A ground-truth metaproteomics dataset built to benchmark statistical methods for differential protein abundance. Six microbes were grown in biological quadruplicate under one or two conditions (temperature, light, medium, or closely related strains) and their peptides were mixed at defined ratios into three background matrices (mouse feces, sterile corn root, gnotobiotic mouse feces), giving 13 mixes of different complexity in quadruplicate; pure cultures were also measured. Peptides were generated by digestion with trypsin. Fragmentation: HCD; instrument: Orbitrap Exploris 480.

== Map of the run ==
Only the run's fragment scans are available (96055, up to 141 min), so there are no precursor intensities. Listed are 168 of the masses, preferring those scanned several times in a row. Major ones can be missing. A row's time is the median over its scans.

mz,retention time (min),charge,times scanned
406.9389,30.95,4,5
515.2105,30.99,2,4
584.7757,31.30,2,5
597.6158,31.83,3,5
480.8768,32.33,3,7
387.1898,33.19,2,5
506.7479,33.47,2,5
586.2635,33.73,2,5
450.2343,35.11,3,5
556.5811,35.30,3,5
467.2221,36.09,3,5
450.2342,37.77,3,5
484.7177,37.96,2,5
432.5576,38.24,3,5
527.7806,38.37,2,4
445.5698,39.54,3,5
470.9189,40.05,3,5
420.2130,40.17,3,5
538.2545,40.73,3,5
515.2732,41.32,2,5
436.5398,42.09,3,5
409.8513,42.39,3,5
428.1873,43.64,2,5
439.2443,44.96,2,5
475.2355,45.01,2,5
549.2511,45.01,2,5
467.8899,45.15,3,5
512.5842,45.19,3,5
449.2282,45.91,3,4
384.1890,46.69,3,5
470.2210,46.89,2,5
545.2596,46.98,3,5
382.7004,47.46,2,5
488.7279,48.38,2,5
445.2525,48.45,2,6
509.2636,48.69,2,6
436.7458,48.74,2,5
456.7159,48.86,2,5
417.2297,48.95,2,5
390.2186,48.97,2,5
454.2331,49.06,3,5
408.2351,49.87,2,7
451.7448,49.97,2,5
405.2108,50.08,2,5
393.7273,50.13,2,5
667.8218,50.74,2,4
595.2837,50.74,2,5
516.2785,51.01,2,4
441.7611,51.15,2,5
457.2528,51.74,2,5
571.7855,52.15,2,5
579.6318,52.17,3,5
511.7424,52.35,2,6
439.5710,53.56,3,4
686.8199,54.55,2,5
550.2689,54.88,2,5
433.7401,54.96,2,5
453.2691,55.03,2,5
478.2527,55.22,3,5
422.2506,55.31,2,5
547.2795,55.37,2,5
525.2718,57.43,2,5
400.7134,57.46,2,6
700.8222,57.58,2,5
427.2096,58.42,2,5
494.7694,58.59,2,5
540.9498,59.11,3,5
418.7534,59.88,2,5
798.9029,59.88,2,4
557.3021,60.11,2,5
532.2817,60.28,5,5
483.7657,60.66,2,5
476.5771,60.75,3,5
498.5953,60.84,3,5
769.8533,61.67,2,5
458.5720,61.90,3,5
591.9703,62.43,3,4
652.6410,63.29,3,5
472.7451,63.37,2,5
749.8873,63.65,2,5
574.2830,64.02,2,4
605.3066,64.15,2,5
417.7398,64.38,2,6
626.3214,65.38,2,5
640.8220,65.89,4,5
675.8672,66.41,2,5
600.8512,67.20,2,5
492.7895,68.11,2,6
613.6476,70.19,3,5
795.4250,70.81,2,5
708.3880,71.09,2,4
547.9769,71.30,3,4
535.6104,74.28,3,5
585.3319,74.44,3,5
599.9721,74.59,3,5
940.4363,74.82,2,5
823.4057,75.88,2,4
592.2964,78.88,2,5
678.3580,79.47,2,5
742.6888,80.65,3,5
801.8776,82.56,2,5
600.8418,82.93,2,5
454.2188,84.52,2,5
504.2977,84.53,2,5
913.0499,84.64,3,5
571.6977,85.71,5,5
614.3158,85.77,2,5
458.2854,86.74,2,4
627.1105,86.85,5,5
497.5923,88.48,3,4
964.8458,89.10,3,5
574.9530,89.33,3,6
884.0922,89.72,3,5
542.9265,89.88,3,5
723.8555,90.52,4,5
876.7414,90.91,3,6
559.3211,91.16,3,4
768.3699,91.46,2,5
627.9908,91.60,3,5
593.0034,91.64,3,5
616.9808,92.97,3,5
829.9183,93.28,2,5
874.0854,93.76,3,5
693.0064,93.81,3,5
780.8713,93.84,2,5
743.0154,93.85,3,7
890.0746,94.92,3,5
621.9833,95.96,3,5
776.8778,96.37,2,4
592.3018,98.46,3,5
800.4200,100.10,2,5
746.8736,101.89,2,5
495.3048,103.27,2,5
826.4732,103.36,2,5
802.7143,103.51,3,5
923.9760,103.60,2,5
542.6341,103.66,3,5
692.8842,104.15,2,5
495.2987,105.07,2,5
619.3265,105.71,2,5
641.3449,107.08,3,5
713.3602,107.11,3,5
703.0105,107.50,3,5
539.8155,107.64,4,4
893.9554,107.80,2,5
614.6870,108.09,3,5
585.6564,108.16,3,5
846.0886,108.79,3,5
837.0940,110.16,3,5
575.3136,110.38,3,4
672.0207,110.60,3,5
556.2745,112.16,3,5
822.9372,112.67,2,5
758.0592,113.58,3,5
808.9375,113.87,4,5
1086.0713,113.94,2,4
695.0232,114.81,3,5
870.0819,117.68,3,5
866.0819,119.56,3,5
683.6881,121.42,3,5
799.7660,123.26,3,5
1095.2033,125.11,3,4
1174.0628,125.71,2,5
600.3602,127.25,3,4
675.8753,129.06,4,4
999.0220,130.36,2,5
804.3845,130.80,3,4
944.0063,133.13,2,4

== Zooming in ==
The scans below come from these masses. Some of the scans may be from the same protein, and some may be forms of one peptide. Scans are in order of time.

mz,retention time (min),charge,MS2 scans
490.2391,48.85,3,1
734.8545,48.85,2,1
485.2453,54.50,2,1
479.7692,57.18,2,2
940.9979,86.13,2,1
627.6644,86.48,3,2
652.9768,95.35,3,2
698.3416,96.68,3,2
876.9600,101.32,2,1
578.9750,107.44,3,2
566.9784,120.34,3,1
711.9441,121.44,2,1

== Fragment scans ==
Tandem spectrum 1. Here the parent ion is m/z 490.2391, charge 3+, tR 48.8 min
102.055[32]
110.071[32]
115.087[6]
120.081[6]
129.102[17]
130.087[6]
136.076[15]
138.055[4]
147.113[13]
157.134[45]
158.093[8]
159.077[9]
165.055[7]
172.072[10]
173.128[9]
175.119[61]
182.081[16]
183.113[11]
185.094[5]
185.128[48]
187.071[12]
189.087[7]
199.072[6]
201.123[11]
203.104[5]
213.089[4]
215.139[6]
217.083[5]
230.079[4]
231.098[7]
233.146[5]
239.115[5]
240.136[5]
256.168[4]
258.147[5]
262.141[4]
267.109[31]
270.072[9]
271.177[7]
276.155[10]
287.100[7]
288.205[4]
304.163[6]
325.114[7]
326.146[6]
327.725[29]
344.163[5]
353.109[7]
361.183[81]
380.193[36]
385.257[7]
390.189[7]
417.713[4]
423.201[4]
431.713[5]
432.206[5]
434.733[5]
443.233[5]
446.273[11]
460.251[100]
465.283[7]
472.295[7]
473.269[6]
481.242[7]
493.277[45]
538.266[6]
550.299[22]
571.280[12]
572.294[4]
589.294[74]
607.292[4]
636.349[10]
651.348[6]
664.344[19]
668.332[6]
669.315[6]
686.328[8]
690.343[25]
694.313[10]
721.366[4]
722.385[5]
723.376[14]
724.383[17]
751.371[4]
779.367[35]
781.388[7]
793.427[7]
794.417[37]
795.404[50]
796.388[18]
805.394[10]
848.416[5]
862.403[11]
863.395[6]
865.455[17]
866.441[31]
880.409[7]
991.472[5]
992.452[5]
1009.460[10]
Hits:
- HELIGNDTEVGER (0.99)
Source protein: Two-component response regulator transcriptional regulatory protein (RL3454, Q1MDN5, Rhizobium johnstonii)
Peak labels: E immonium = 102.055, H immonium = 110.071, y1-NH3 = 158.093, int GE-CO = 159.077, int GN = 172.072, y1 = 175.119, int GE = 187.071, int DT-CO = 189.087, int DT-H2O = 199.072, int TE-CO = 203.104, int TE-H2O = 213.089, int DT = 217.083, int ND = 230.079, int TE = 231.098, a2 = 239.115, b2 = 267.109, int GND = 287.100, y2 = 304.163, y3 = 361.183, b3 = 380.193, b7^2+ = 390.189, y4 = 460.251, a4 = 465.283, b4 = 493.277, b5 = 550.299, y5-H2O = 571.280, y5 = 589.294, b6 = 664.344, y6 = 690.343, a7 = 751.371, b7 = 779.367, b8-H2O = 862.403, b8-NH3 = 863.395, b8 = 880.409, b9 = 1009.460
Looks chimeric with: IAASGQLYR, charge 2, m/z 489.77; its peaks: b2 = 185.128, b3 = 256.168, y5 = 636.349, y6 = 723.376, y7 = 794.417, y8 = 865.455

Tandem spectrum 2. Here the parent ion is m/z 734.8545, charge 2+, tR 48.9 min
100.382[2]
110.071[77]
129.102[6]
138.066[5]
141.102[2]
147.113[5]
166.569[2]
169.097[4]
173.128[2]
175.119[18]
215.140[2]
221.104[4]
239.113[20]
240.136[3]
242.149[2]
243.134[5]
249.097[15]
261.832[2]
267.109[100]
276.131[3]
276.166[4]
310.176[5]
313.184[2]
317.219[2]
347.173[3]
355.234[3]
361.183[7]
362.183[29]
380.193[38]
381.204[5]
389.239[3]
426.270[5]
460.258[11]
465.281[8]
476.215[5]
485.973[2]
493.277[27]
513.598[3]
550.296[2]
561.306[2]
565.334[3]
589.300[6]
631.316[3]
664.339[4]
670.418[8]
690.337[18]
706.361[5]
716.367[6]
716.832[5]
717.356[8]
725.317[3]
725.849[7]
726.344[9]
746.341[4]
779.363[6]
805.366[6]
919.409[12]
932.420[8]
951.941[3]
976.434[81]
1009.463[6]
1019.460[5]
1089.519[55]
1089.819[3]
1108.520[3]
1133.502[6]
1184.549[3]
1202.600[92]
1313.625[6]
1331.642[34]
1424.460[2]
Same neutral mass as scan 1, in a different charge state and at about the same time. The peaks in common include scan 1's b6, b7, b9, y1, y3, y4, y5 and y6.
Hits:
- HELIGNDTEVGER (0.99)
Source protein: Two-component response regulator transcriptional regulatory protein (RL3454, Q1MDN5, Rhizobium johnstonii)
Peak labels: H immonium = 110.071, y1 = 175.119, int EL-CO = 215.140, a2 = 239.113, int EL = 243.134, b2-H2O = 249.097, b2 = 267.109, y3 = 361.183, b3-H2O = 362.183, b3 = 380.193, y4 = 460.258, a4 = 465.281, b4 = 493.277, b5 = 550.296, y5 = 589.300, b6 = 664.339, y6 = 690.337, p-H2O^2+ = 725.849, p-NH3^2+ = 726.344, b7 = 779.363, y7 = 805.366, y8 = 919.409, y9 = 976.434, b9 = 1009.463, y10 = 1089.519, b10 = 1108.520, y11 = 1202.600, y12-H2O = 1313.625, y12 = 1331.642

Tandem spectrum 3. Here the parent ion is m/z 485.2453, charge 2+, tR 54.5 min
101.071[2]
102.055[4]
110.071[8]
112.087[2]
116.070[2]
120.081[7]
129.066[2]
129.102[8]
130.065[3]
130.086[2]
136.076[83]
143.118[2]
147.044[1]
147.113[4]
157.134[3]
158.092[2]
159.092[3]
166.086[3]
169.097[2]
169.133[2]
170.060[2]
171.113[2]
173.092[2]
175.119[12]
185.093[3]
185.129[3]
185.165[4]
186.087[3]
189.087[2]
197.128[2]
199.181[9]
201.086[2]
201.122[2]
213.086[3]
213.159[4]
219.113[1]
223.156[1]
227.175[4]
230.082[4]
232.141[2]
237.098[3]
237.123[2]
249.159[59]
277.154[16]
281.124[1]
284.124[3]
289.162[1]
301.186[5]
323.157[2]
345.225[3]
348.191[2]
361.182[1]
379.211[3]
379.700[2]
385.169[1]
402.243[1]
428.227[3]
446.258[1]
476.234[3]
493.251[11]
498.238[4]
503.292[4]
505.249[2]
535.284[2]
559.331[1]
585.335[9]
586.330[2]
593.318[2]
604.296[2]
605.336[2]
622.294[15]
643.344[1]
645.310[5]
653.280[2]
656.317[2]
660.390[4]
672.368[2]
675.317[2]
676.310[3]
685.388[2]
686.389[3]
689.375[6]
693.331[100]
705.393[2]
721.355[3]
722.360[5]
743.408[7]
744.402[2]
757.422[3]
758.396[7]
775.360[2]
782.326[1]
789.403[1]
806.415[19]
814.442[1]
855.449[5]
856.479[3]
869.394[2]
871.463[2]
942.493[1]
Hits:
- YLAENGFR (0.90)
Source protein: Two-component response regulator transcriptional regulatory protein (RL3454, Q1MDN5, Rhizobium johnstonii)
Peak labels: E immonium = 102.055, R-NH3 immonium = 112.087, F immonium = 120.081, Y immonium = 136.076, int LA-CO = 157.134, y1-NH3 = 158.092, int AE-CO = 173.092, y1 = 175.119, int LA = 185.129, int AE = 201.086, a2 = 249.159, b2 = 277.154, b3 = 348.191, y3 = 379.211, p-H2O^2+ = 476.234, y4 = 493.251, y5 = 622.294, y6-H2O = 675.317, y6-NH3 = 676.310, y6 = 693.331, y7 = 806.415

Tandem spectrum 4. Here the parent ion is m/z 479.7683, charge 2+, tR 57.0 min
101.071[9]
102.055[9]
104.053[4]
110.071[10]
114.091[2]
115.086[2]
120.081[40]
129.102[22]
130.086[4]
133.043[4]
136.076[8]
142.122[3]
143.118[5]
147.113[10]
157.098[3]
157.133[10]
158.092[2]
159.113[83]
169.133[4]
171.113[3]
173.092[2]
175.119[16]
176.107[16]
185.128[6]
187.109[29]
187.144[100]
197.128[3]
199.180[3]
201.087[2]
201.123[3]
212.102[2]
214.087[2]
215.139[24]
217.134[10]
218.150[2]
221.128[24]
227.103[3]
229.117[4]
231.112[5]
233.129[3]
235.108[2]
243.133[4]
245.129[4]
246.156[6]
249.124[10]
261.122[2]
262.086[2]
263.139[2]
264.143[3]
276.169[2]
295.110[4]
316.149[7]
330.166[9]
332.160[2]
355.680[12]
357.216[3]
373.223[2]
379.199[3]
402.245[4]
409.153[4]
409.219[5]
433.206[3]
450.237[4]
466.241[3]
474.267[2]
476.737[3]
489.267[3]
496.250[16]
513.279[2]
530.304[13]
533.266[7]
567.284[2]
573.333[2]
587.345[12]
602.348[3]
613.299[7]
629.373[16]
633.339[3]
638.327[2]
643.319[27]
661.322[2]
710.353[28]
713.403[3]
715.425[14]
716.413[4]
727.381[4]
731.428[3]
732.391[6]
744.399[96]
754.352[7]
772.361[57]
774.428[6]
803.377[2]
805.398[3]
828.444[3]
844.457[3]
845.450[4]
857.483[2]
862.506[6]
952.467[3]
Hits:
- TIDVQINR (0.99)
Source protein: Two-component response regulator transcriptional regulatory protein (RL3454, Q1MDN5, Rhizobium johnstonii)
Peak labels: Q immonium = 101.071, y1-NH3 = 158.092, y1 = 175.119, a2 = 187.144, b2-H2O = 197.128, b2 = 215.139, b3 = 330.166, y3 = 402.245, y4-NH3 = 513.279, y4 = 530.304, y5 = 629.373, y6 = 744.399, y7 = 857.483
Looks chimeric with: SVEFSYAR, charge 2, m/z 479.74; its peaks: b2 = 187.109, y2 = 246.156, b3 = 316.149, y3 = 409.219, y4 = 496.250, y5 = 643.319, y6 = 772.361

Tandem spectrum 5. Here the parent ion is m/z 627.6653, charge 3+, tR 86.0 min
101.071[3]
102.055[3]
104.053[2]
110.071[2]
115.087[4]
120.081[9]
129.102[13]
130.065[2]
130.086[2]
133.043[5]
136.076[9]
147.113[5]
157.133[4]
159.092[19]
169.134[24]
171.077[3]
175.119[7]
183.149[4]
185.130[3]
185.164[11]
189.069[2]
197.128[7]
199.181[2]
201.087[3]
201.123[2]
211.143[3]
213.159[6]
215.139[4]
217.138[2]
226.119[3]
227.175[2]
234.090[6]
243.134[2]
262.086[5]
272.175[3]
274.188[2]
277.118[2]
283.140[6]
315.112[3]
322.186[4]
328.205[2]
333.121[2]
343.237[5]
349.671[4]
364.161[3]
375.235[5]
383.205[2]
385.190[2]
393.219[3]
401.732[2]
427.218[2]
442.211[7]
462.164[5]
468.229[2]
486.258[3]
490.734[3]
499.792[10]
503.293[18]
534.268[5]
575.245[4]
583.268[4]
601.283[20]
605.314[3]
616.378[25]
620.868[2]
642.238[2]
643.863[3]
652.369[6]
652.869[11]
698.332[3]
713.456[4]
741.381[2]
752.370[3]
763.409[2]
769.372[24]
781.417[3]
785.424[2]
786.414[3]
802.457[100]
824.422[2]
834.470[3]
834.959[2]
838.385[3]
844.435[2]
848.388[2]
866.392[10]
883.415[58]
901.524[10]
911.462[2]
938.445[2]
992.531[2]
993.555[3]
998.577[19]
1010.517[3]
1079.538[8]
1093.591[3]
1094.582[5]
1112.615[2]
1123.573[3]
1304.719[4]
Hits:
- KIEDDPANPVWLQTVR (0.99)
Source protein: Two-component response regulator transcriptional regulatory protein (RL3454, Q1MDN5, Rhizobium johnstonii)
Peak labels: Q immonium = 101.071, E immonium = 102.055, W immonium = 159.092, int PV-CO = 169.134, y1 = 175.119, int PV = 197.128, int TV = 201.123, int IE-CO = 215.139, int IE = 243.134, y2 = 274.188, int PAN = 283.140, a3 = 343.237, b6^2+ = 349.671, y3 = 375.235, int PVW = 383.205, b7^2+ = 385.190, y6-NH3^2+ = 393.219, y6^2+ = 401.732, b8^2+ = 442.211, b4 = 486.258, b9^2+ = 490.734, y8^2+ = 499.792, y4 = 503.293, b5-H2O = 583.268, b5 = 601.283, y5 = 616.378, b6 = 698.332, a7 = 741.381, b7 = 769.372, y6-NH3 = 785.424, y6 = 802.457, b8-NH3 = 866.392, b8 = 883.415, y7 = 901.524, y8 = 998.577, b10 = 1079.538, y9 = 1112.615

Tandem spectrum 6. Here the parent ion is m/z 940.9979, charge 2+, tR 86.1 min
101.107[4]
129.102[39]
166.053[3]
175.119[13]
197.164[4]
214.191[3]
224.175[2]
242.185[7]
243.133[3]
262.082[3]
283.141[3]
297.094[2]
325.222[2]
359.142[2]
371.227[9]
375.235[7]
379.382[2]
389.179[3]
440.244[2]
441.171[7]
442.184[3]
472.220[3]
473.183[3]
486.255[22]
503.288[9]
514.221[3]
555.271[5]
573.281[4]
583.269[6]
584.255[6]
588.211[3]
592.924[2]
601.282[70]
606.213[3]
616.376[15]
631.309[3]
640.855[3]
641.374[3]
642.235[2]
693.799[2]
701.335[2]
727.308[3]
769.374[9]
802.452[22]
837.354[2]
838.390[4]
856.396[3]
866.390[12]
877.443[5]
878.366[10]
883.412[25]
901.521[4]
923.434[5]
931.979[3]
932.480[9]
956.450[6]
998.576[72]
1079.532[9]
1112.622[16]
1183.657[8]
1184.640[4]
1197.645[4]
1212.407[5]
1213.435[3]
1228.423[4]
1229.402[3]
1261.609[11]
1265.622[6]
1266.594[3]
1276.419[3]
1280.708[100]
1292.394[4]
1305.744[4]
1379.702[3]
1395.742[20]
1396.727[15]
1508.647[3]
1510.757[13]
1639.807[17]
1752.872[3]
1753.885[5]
Same neutral mass as scan 5, in a different charge state and at about the same time. The peaks in common include scan 5's y1, y3, y4, y5, y6, y7, y8 and y9.
Hits:
- KIEDDPANPVWLQTVR (0.99)
Source protein: Two-component response regulator transcriptional regulatory protein (RL3454, Q1MDN5, Rhizobium johnstonii)
Peak labels: a1 = 101.107, y1 = 175.119, a2 = 214.191, b2-H2O = 224.175, b2 = 242.185, int IE = 243.133, int PAN = 283.141, b3 = 371.227, y3 = 375.235, int IEDD = 473.183, b4 = 486.255, y4 = 503.288, b5-H2O = 583.269, b5-NH3 = 584.255, b5 = 601.282, y5 = 616.376, y11^2+ = 640.855, b7 = 769.374, y6 = 802.452, b8-NH3 = 866.390, b8 = 883.412, y7 = 901.521, p-H2O^2+ = 931.979, p-NH3^2+ = 932.480, y8 = 998.576, b10 = 1079.532, y9 = 1112.622, y10 = 1183.657, b11 = 1265.622, y11 = 1280.708, y12 = 1395.742, y13 = 1510.757, y14 = 1639.807, y15 = 1752.872, y15 iso1 = 1753.885

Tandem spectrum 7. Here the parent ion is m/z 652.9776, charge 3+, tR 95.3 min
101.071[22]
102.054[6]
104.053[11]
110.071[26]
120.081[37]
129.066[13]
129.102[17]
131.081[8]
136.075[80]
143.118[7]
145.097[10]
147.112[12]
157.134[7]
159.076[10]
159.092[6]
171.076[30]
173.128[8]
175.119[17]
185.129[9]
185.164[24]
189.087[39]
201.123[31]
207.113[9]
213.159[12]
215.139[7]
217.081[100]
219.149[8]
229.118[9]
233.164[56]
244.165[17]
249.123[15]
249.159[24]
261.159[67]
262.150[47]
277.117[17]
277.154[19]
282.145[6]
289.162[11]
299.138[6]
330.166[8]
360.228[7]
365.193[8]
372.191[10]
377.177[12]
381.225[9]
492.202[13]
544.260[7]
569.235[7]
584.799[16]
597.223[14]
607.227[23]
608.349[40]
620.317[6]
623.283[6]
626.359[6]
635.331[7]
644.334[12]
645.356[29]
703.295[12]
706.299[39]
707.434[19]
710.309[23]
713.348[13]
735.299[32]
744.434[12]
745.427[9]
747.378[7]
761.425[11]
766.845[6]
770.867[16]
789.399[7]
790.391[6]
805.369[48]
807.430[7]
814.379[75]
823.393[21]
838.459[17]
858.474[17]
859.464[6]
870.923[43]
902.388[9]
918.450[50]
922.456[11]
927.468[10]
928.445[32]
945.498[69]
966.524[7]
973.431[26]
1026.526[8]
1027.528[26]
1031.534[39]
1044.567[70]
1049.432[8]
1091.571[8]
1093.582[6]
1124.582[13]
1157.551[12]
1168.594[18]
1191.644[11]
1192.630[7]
Hits:
- TDISDDAAHLLVVDDDSR (0.99)
Source protein: Two-component response regulator transcriptional regulatory protein (RL3454, Q1MDN5, Rhizobium johnstonii)
Peak labels: H immonium = 110.071, y1 = 175.119, a2 = 189.087, b2 = 217.081, y2 = 262.150, b3 = 330.166, y3 = 377.177, y4 = 492.202, y10^2+ = 584.799, y5 = 607.227, y11^2+ = 620.317, y6 = 706.299, y13^2+ = 713.348, y14^2+ = 770.867, y7 = 805.369, y15^2+ = 814.379, y16^2+ = 870.923, y8 = 918.450, y17^2+ = 928.445, y9 = 1031.534, y10 = 1168.594
Looks chimeric with: IFVSNVEEVIR, charge 2, m/z 652.86; its peaks: b2 = 261.159, b3 = 360.228, y5 = 645.356, y8 = 945.498, y9 = 1044.567

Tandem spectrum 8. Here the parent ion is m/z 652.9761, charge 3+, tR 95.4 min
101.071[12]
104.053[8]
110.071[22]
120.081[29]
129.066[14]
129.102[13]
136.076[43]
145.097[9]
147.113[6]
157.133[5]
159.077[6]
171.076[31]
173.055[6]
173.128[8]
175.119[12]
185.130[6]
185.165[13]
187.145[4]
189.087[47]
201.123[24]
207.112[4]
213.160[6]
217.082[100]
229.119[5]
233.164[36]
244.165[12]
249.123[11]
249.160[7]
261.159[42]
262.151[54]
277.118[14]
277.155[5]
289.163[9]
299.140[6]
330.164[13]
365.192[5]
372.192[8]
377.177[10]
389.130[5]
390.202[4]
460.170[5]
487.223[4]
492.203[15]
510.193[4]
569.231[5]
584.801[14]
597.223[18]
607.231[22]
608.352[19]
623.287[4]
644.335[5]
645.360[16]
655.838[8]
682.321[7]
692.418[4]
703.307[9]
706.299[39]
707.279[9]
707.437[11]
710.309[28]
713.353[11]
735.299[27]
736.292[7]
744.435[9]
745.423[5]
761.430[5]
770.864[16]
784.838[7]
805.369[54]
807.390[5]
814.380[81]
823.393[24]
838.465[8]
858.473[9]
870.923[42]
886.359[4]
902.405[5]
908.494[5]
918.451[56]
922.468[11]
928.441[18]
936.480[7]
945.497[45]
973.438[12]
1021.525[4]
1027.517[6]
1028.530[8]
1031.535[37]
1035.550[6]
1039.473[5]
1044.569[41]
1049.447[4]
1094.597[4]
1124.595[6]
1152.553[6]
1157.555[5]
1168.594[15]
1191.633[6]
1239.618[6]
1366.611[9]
Same precursor as scan 7 and at about the same time. Recurring here: scan 7's y9, y10, y10^2+, y13^2+, y14^2+, y15^2+, y16^2+ and y17^2+.
Hits:
- TDISDDAAHLLVVDDDSR (0.99)
Source protein: Two-component response regulator transcriptional regulatory protein (RL3454, Q1MDN5, Rhizobium johnstonii)
Peak labels: H immonium = 110.071, int IS-CO = 173.128, y1 = 175.119, int LV-CO = 185.165, a2 = 189.087, int IS = 201.123, int LV = 213.160, b2 = 217.082, int DI = 229.119, y2 = 262.151, b3 = 330.164, y3 = 377.177, int SDDA = 389.130, y4 = 492.203, y10^2+ = 584.801, y5 = 607.231, y12^2+ = 655.838, y6 = 706.299, y13^2+ = 713.353, y14^2+ = 770.864, y7 = 805.369, y15^2+ = 814.380, y16^2+ = 870.923, y8 = 918.451, y17^2+ = 928.441, y9 = 1031.535, b10 = 1039.473, b11 = 1152.553, y10 = 1168.594
Looks chimeric with: IFVSNVEEVIR, charge 2, m/z 652.86; its peaks: b2 = 261.159, y5 = 645.360, y8 = 945.497, y9 = 1044.569, y10 = 1191.633

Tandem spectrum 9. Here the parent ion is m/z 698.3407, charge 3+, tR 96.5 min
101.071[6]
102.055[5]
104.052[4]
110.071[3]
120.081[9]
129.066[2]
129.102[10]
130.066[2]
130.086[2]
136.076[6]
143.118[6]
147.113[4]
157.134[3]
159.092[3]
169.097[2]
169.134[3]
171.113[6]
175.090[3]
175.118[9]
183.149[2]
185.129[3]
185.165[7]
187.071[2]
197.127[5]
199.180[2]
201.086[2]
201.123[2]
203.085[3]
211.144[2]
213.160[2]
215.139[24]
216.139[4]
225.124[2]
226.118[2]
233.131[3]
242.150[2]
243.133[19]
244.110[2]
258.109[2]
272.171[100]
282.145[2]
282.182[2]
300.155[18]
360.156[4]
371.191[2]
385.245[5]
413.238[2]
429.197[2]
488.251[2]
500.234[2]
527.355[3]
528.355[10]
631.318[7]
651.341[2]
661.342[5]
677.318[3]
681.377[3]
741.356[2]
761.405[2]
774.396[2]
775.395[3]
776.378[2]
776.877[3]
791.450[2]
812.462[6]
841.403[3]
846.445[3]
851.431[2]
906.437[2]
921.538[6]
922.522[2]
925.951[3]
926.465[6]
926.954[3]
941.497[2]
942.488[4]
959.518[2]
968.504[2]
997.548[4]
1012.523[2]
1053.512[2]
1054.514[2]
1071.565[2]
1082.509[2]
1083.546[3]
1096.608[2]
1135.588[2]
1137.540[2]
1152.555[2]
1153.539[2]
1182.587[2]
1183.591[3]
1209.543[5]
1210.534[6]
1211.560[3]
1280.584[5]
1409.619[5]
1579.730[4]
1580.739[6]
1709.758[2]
Hits:
- IEGLEAGADDYLSKPFDPR (0.99)
Source protein: Two-component response regulator transcriptional regulatory protein (RL3454, Q1MDN5, Rhizobium johnstonii)
Peak labels: int AG-CO = 101.071, E immonium = 102.055, F immonium = 120.081, int AG = 129.066, Y immonium = 136.076, int GL-CO = 143.118, int GL = 171.113, y1 = 175.118, int EG = 187.071, int EA = 201.086, int LS = 201.123, a2 = 215.139, b2-H2O = 225.124, b2 = 243.133, int EAG = 258.109, y2 = 272.171, b3-H2O = 282.145, b3 = 300.155, int PFD = 360.156, int GLEA = 371.191, a4 = 385.245, b4 = 413.238, int EGLE = 429.197, int KPFD = 488.251, y5 = 631.318, y14^2+ = 776.378, y14^2+ iso1 = 776.877, y7 = 846.445, y17^2+ = 925.951

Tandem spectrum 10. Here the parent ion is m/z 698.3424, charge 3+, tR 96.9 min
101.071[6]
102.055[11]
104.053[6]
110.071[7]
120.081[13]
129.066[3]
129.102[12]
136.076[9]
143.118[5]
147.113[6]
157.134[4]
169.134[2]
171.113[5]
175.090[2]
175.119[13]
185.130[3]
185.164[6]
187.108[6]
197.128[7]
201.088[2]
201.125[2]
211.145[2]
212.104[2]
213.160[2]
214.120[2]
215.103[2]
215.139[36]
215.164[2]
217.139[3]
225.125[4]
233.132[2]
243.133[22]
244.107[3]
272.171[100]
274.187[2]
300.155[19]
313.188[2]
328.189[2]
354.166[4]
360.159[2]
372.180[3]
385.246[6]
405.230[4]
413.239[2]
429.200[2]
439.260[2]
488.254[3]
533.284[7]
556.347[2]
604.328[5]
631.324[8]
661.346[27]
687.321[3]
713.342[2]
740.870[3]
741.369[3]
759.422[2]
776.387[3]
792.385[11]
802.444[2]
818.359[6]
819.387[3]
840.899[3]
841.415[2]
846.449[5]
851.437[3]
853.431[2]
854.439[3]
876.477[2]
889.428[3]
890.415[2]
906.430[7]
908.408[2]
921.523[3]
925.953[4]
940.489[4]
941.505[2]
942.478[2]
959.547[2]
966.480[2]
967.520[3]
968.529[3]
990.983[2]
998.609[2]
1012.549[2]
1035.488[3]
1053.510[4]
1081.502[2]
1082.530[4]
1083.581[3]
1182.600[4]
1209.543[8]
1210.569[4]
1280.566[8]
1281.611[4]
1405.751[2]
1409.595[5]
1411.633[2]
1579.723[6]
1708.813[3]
The same precursor as scan 9 and at about the same time. The peaks in common include scan 9's b3, b4, y1, y2, y5, y7, y14^2+ and y17^2+.
Hits:
- IEGLEAGADDYLSKPFDPR (0.99)
Source protein: Two-component response regulator transcriptional regulatory protein (RL3454, Q1MDN5, Rhizobium johnstonii)
Peak labels: int AG-CO = 101.071, E immonium = 102.055, F immonium = 120.081, int AG = 129.066, Y immonium = 136.076, int GL-CO = 143.118, int GL = 171.113, y1 = 175.119, int EA = 201.088, int LS = 201.125, a2 = 215.139, b2-H2O = 225.125, b2 = 243.133, y2 = 272.171, b3 = 300.155, int SKP = 313.188, int PFD = 360.159, a4 = 385.246, b4 = 413.239, int EGLE = 429.200, int KPFD = 488.254, y5 = 631.324, y13^2+ = 740.870, b8 = 741.369, y6 = 759.422, y14^2+ = 776.387, y15^2+ = 840.899, y7 = 846.449, y17^2+ = 925.953, y8-H2O = 941.505, y8 = 959.547

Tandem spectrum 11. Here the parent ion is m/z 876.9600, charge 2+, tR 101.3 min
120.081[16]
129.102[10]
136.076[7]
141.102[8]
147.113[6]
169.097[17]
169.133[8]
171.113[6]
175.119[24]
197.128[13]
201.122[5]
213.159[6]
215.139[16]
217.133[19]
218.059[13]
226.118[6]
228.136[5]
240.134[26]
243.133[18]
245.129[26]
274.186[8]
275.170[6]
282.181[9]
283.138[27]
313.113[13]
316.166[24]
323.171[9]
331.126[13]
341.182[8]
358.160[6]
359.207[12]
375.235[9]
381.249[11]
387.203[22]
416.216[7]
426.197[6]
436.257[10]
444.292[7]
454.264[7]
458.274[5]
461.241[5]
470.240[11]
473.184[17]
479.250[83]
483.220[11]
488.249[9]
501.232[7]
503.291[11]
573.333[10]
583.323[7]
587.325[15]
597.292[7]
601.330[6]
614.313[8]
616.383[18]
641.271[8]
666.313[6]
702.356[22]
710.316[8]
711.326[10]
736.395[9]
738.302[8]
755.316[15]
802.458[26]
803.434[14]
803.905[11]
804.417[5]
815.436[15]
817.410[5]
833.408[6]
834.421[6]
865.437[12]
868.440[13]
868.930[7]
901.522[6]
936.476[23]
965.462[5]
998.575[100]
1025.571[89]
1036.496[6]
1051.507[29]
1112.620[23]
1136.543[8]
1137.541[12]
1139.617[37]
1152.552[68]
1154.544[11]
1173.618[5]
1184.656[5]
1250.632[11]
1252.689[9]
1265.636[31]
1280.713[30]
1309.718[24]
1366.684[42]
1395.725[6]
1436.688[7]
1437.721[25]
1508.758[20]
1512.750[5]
Relative to scan 5, this peptide measures about 128.07 Da lighter. Shared peaks include scan 5's y2, y3, y4, y5, y6, y7, y8 and y9.
Hits:
- IEDDPANPVWLQTVR (0.90)
- ESNLGLNPIIDGQNLR (0.05)
Different peptides fit this precursor.
Source protein: Two-component response regulator transcriptional regulatory protein (RL3454, Q1MDN5, Rhizobium johnstonii)
Peak labels for the first candidate: y1 = 175.119, a2 = 215.139, b2 = 243.133, y2 = 274.186, int PAN = 283.138, b3 = 358.160, y3 = 375.235, b4 = 473.184, y4 = 503.291, y10-H2O^2+ = 583.323, y5 = 616.383, b6 = 641.271, b7-NH3 = 738.302, b7 = 755.316, y6 = 802.458, p-NH3^2+ = 868.440, y7 = 901.522, y8 = 998.575, y9 = 1112.620, b10 = 1137.541, y11 = 1280.713, y12 = 1395.725
Looks chimeric with: FPAATLTDAEYEAVVR, charge 2, m/z 876.95; its peaks: b2 = 245.129, b3 = 316.166, b4 = 387.203, y4 = 444.292, b5 = 488.249, y5 = 573.333, b6 = 601.330, y6 = 736.395, b8 = 817.410, y7 = 865.437, y8 = 936.476, y9 = 1051.507, y10 = 1152.552, y11 = 1265.636, y12 = 1366.684, y13 = 1437.721, y14 = 1508.758

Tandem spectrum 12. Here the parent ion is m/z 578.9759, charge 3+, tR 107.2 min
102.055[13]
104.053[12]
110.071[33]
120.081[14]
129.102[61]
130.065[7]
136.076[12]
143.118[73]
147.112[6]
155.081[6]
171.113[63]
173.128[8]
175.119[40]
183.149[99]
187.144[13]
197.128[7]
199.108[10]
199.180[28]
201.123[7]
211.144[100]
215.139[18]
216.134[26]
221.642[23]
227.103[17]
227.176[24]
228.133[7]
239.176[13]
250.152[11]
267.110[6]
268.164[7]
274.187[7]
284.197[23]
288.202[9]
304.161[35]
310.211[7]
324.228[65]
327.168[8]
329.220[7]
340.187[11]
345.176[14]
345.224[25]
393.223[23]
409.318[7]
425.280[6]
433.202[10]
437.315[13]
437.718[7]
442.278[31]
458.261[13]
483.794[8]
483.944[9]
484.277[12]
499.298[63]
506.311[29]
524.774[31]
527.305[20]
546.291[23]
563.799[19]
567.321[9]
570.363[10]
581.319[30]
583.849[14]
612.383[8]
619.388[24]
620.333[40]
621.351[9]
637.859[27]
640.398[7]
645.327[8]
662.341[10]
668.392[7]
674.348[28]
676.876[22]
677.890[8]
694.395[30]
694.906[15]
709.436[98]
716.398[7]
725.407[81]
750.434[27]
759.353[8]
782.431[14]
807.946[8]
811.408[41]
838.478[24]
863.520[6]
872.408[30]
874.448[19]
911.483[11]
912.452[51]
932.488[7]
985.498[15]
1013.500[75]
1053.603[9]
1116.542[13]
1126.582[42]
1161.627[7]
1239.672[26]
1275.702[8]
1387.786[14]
Hits:
- LTDREQEIMLLFAR (0.90)
Source protein: Two-component response regulator transcriptional regulatory protein (RL3454, Q1MDN5, Rhizobium johnstonii)
Peak labels: E immonium = 102.055, M immonium = 104.053, F immonium = 120.081, y1 = 175.119, a2 = 187.144, b2-H2O = 197.128, b2 = 215.139, y3 = 393.223, y4 = 506.311, y5 = 619.388, y6 = 750.434, y13^2+ = 811.408, y7 = 863.520, b7 = 872.408, b8 = 985.498, b9 = 1116.542
Looks chimeric with: LTLKNPDEHIILPEIISKEPLGPAVR, charge 5, m/z 579.34; its peaks: y2 = 274.187, y3 = 345.224, y4 = 442.278, y5 = 499.298, b5 = 570.363, y6 = 612.383, y7 = 709.436, y8 = 838.478, b8 = 911.483, y10 = 1053.603, b10 = 1161.627, b12 = 1387.786

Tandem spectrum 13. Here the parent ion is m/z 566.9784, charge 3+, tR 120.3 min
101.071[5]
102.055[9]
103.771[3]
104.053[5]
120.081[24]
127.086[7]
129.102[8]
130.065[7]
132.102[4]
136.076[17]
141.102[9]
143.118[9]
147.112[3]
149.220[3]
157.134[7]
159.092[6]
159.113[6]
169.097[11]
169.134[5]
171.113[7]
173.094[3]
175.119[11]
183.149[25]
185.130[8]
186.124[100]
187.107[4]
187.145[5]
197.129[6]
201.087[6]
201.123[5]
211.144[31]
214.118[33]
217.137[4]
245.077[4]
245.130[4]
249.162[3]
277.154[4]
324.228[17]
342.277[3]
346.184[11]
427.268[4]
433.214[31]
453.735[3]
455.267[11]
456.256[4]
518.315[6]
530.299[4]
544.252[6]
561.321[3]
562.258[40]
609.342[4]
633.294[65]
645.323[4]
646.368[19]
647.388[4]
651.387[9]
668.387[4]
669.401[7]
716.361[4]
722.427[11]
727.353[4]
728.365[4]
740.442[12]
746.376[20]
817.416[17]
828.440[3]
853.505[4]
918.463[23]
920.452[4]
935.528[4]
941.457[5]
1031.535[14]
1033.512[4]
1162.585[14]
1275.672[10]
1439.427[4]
Hits:
- NVPIIMLTALAESGNR (0.99)
Source protein: Two-component response regulator transcriptional regulatory protein (RL3454, Q1MDN5, Rhizobium johnstonii)
Peak labels: E immonium = 102.055, M immonium = 104.053, int AL-CO = 157.134, int VP-CO = 169.134, int TA = 173.094, y1 = 175.119, int PI-CO = 183.149, int AL = 185.130, a2 = 186.124, int VP = 197.129, int AE = 201.087, int PI = 211.144, b2 = 214.118, int IM-CO = 217.137, int IM = 245.130, int PII = 324.228, y3 = 346.184, y4 = 433.214, int PIIM = 455.267, y5-H2O = 544.252, y5 = 562.258, y6 = 633.294, b6 = 668.387, int PIIMLT = 669.401, y7-H2O = 728.365, y7 = 746.376, y8 = 817.416, y9 = 918.463, b9-H2O = 935.528, y10 = 1031.535, y11 = 1162.585, y12 = 1275.672

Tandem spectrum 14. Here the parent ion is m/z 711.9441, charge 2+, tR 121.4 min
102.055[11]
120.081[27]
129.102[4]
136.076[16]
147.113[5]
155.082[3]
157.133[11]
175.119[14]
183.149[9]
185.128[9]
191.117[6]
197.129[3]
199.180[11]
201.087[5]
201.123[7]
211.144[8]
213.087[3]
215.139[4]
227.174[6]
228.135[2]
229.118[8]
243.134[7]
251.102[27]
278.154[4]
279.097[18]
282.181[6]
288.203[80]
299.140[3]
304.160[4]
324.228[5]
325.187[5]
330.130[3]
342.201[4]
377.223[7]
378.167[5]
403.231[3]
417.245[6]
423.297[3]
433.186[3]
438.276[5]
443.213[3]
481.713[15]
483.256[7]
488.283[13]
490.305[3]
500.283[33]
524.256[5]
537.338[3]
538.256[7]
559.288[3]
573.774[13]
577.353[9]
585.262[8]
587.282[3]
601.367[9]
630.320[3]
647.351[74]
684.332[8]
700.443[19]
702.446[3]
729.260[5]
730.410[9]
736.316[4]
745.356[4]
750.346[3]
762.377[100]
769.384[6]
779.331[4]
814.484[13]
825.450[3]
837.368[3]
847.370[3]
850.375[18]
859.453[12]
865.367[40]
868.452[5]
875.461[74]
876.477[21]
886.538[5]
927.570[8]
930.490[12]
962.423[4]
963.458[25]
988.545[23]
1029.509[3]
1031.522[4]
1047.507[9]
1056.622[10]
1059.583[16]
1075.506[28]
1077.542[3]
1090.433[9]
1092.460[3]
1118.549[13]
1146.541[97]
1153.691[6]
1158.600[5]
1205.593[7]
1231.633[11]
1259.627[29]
Hits: not identified
Part of the spectrum fits: DYVSRDEPLAILDFPDIR, charge 3, m/z 712.03; its peaks: y1 = 175.119, b2 = 279.097, y2 = 288.203, b3 = 378.167, y3 = 403.231, y4 = 500.283, y5 = 647.351, y6 = 762.377, b7 = 865.367, y7 = 875.461, b8 = 962.423, y8 = 988.545, y9 = 1059.583, b9 = 1075.506, b10 = 1146.541, b11 = 1259.627

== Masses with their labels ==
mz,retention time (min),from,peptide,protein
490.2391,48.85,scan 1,HELIGNDTEVGER,Two-component response regulator transcriptional regulatory protein (Q1MDN5)
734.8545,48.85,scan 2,HELIGNDTEVGER,Two-component response regulator transcriptional regulatory protein (Q1MDN5)
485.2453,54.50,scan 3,YLAENGFR,Two-component response regulator transcriptional regulatory protein (Q1MDN5)
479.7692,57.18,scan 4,TIDVQINR,Two-component response regulator transcriptional regulatory protein (Q1MDN5)
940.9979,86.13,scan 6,KIEDDPANPVWLQTVR,Two-component response regulator transcriptional regulatory protein (Q1MDN5)
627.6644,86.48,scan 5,KIEDDPANPVWLQTVR,Two-component response regulator transcriptional regulatory protein (Q1MDN5)
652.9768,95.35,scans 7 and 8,TDISDDAAHLLVVDDDSR,Two-component response regulator transcriptional regulatory protein (Q1MDN5)
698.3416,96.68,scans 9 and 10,IEGLEAGADDYLSKPFDPR,Two-component response regulator transcriptional regulatory protein (Q1MDN5)
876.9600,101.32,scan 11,IEDDPANPVWLQTVR,Two-component response regulator transcriptional regulatory protein (Q1MDN5)
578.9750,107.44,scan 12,LTDREQEIMLLFAR,Two-component response regulator transcriptional regulatory protein (Q1MDN5)
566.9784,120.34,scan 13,NVPIIMLTALAESGNR,Two-component response regulator transcriptional regulatory protein (Q1MDN5)
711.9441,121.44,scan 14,unknown,-

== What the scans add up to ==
- Scans 1, 2, 3, 4, 5, 6, 7, 8, 9, 10, 11, 12 and 13: 9 peptides of Two-component response regulator transcriptional regulatory protein (RL3454, Q1MDN5, Rhizobium johnstonii). These scans cover residues 5-22, 30-37, 82-116, 163-176, 185-205 and 209-224 of its 233 residues.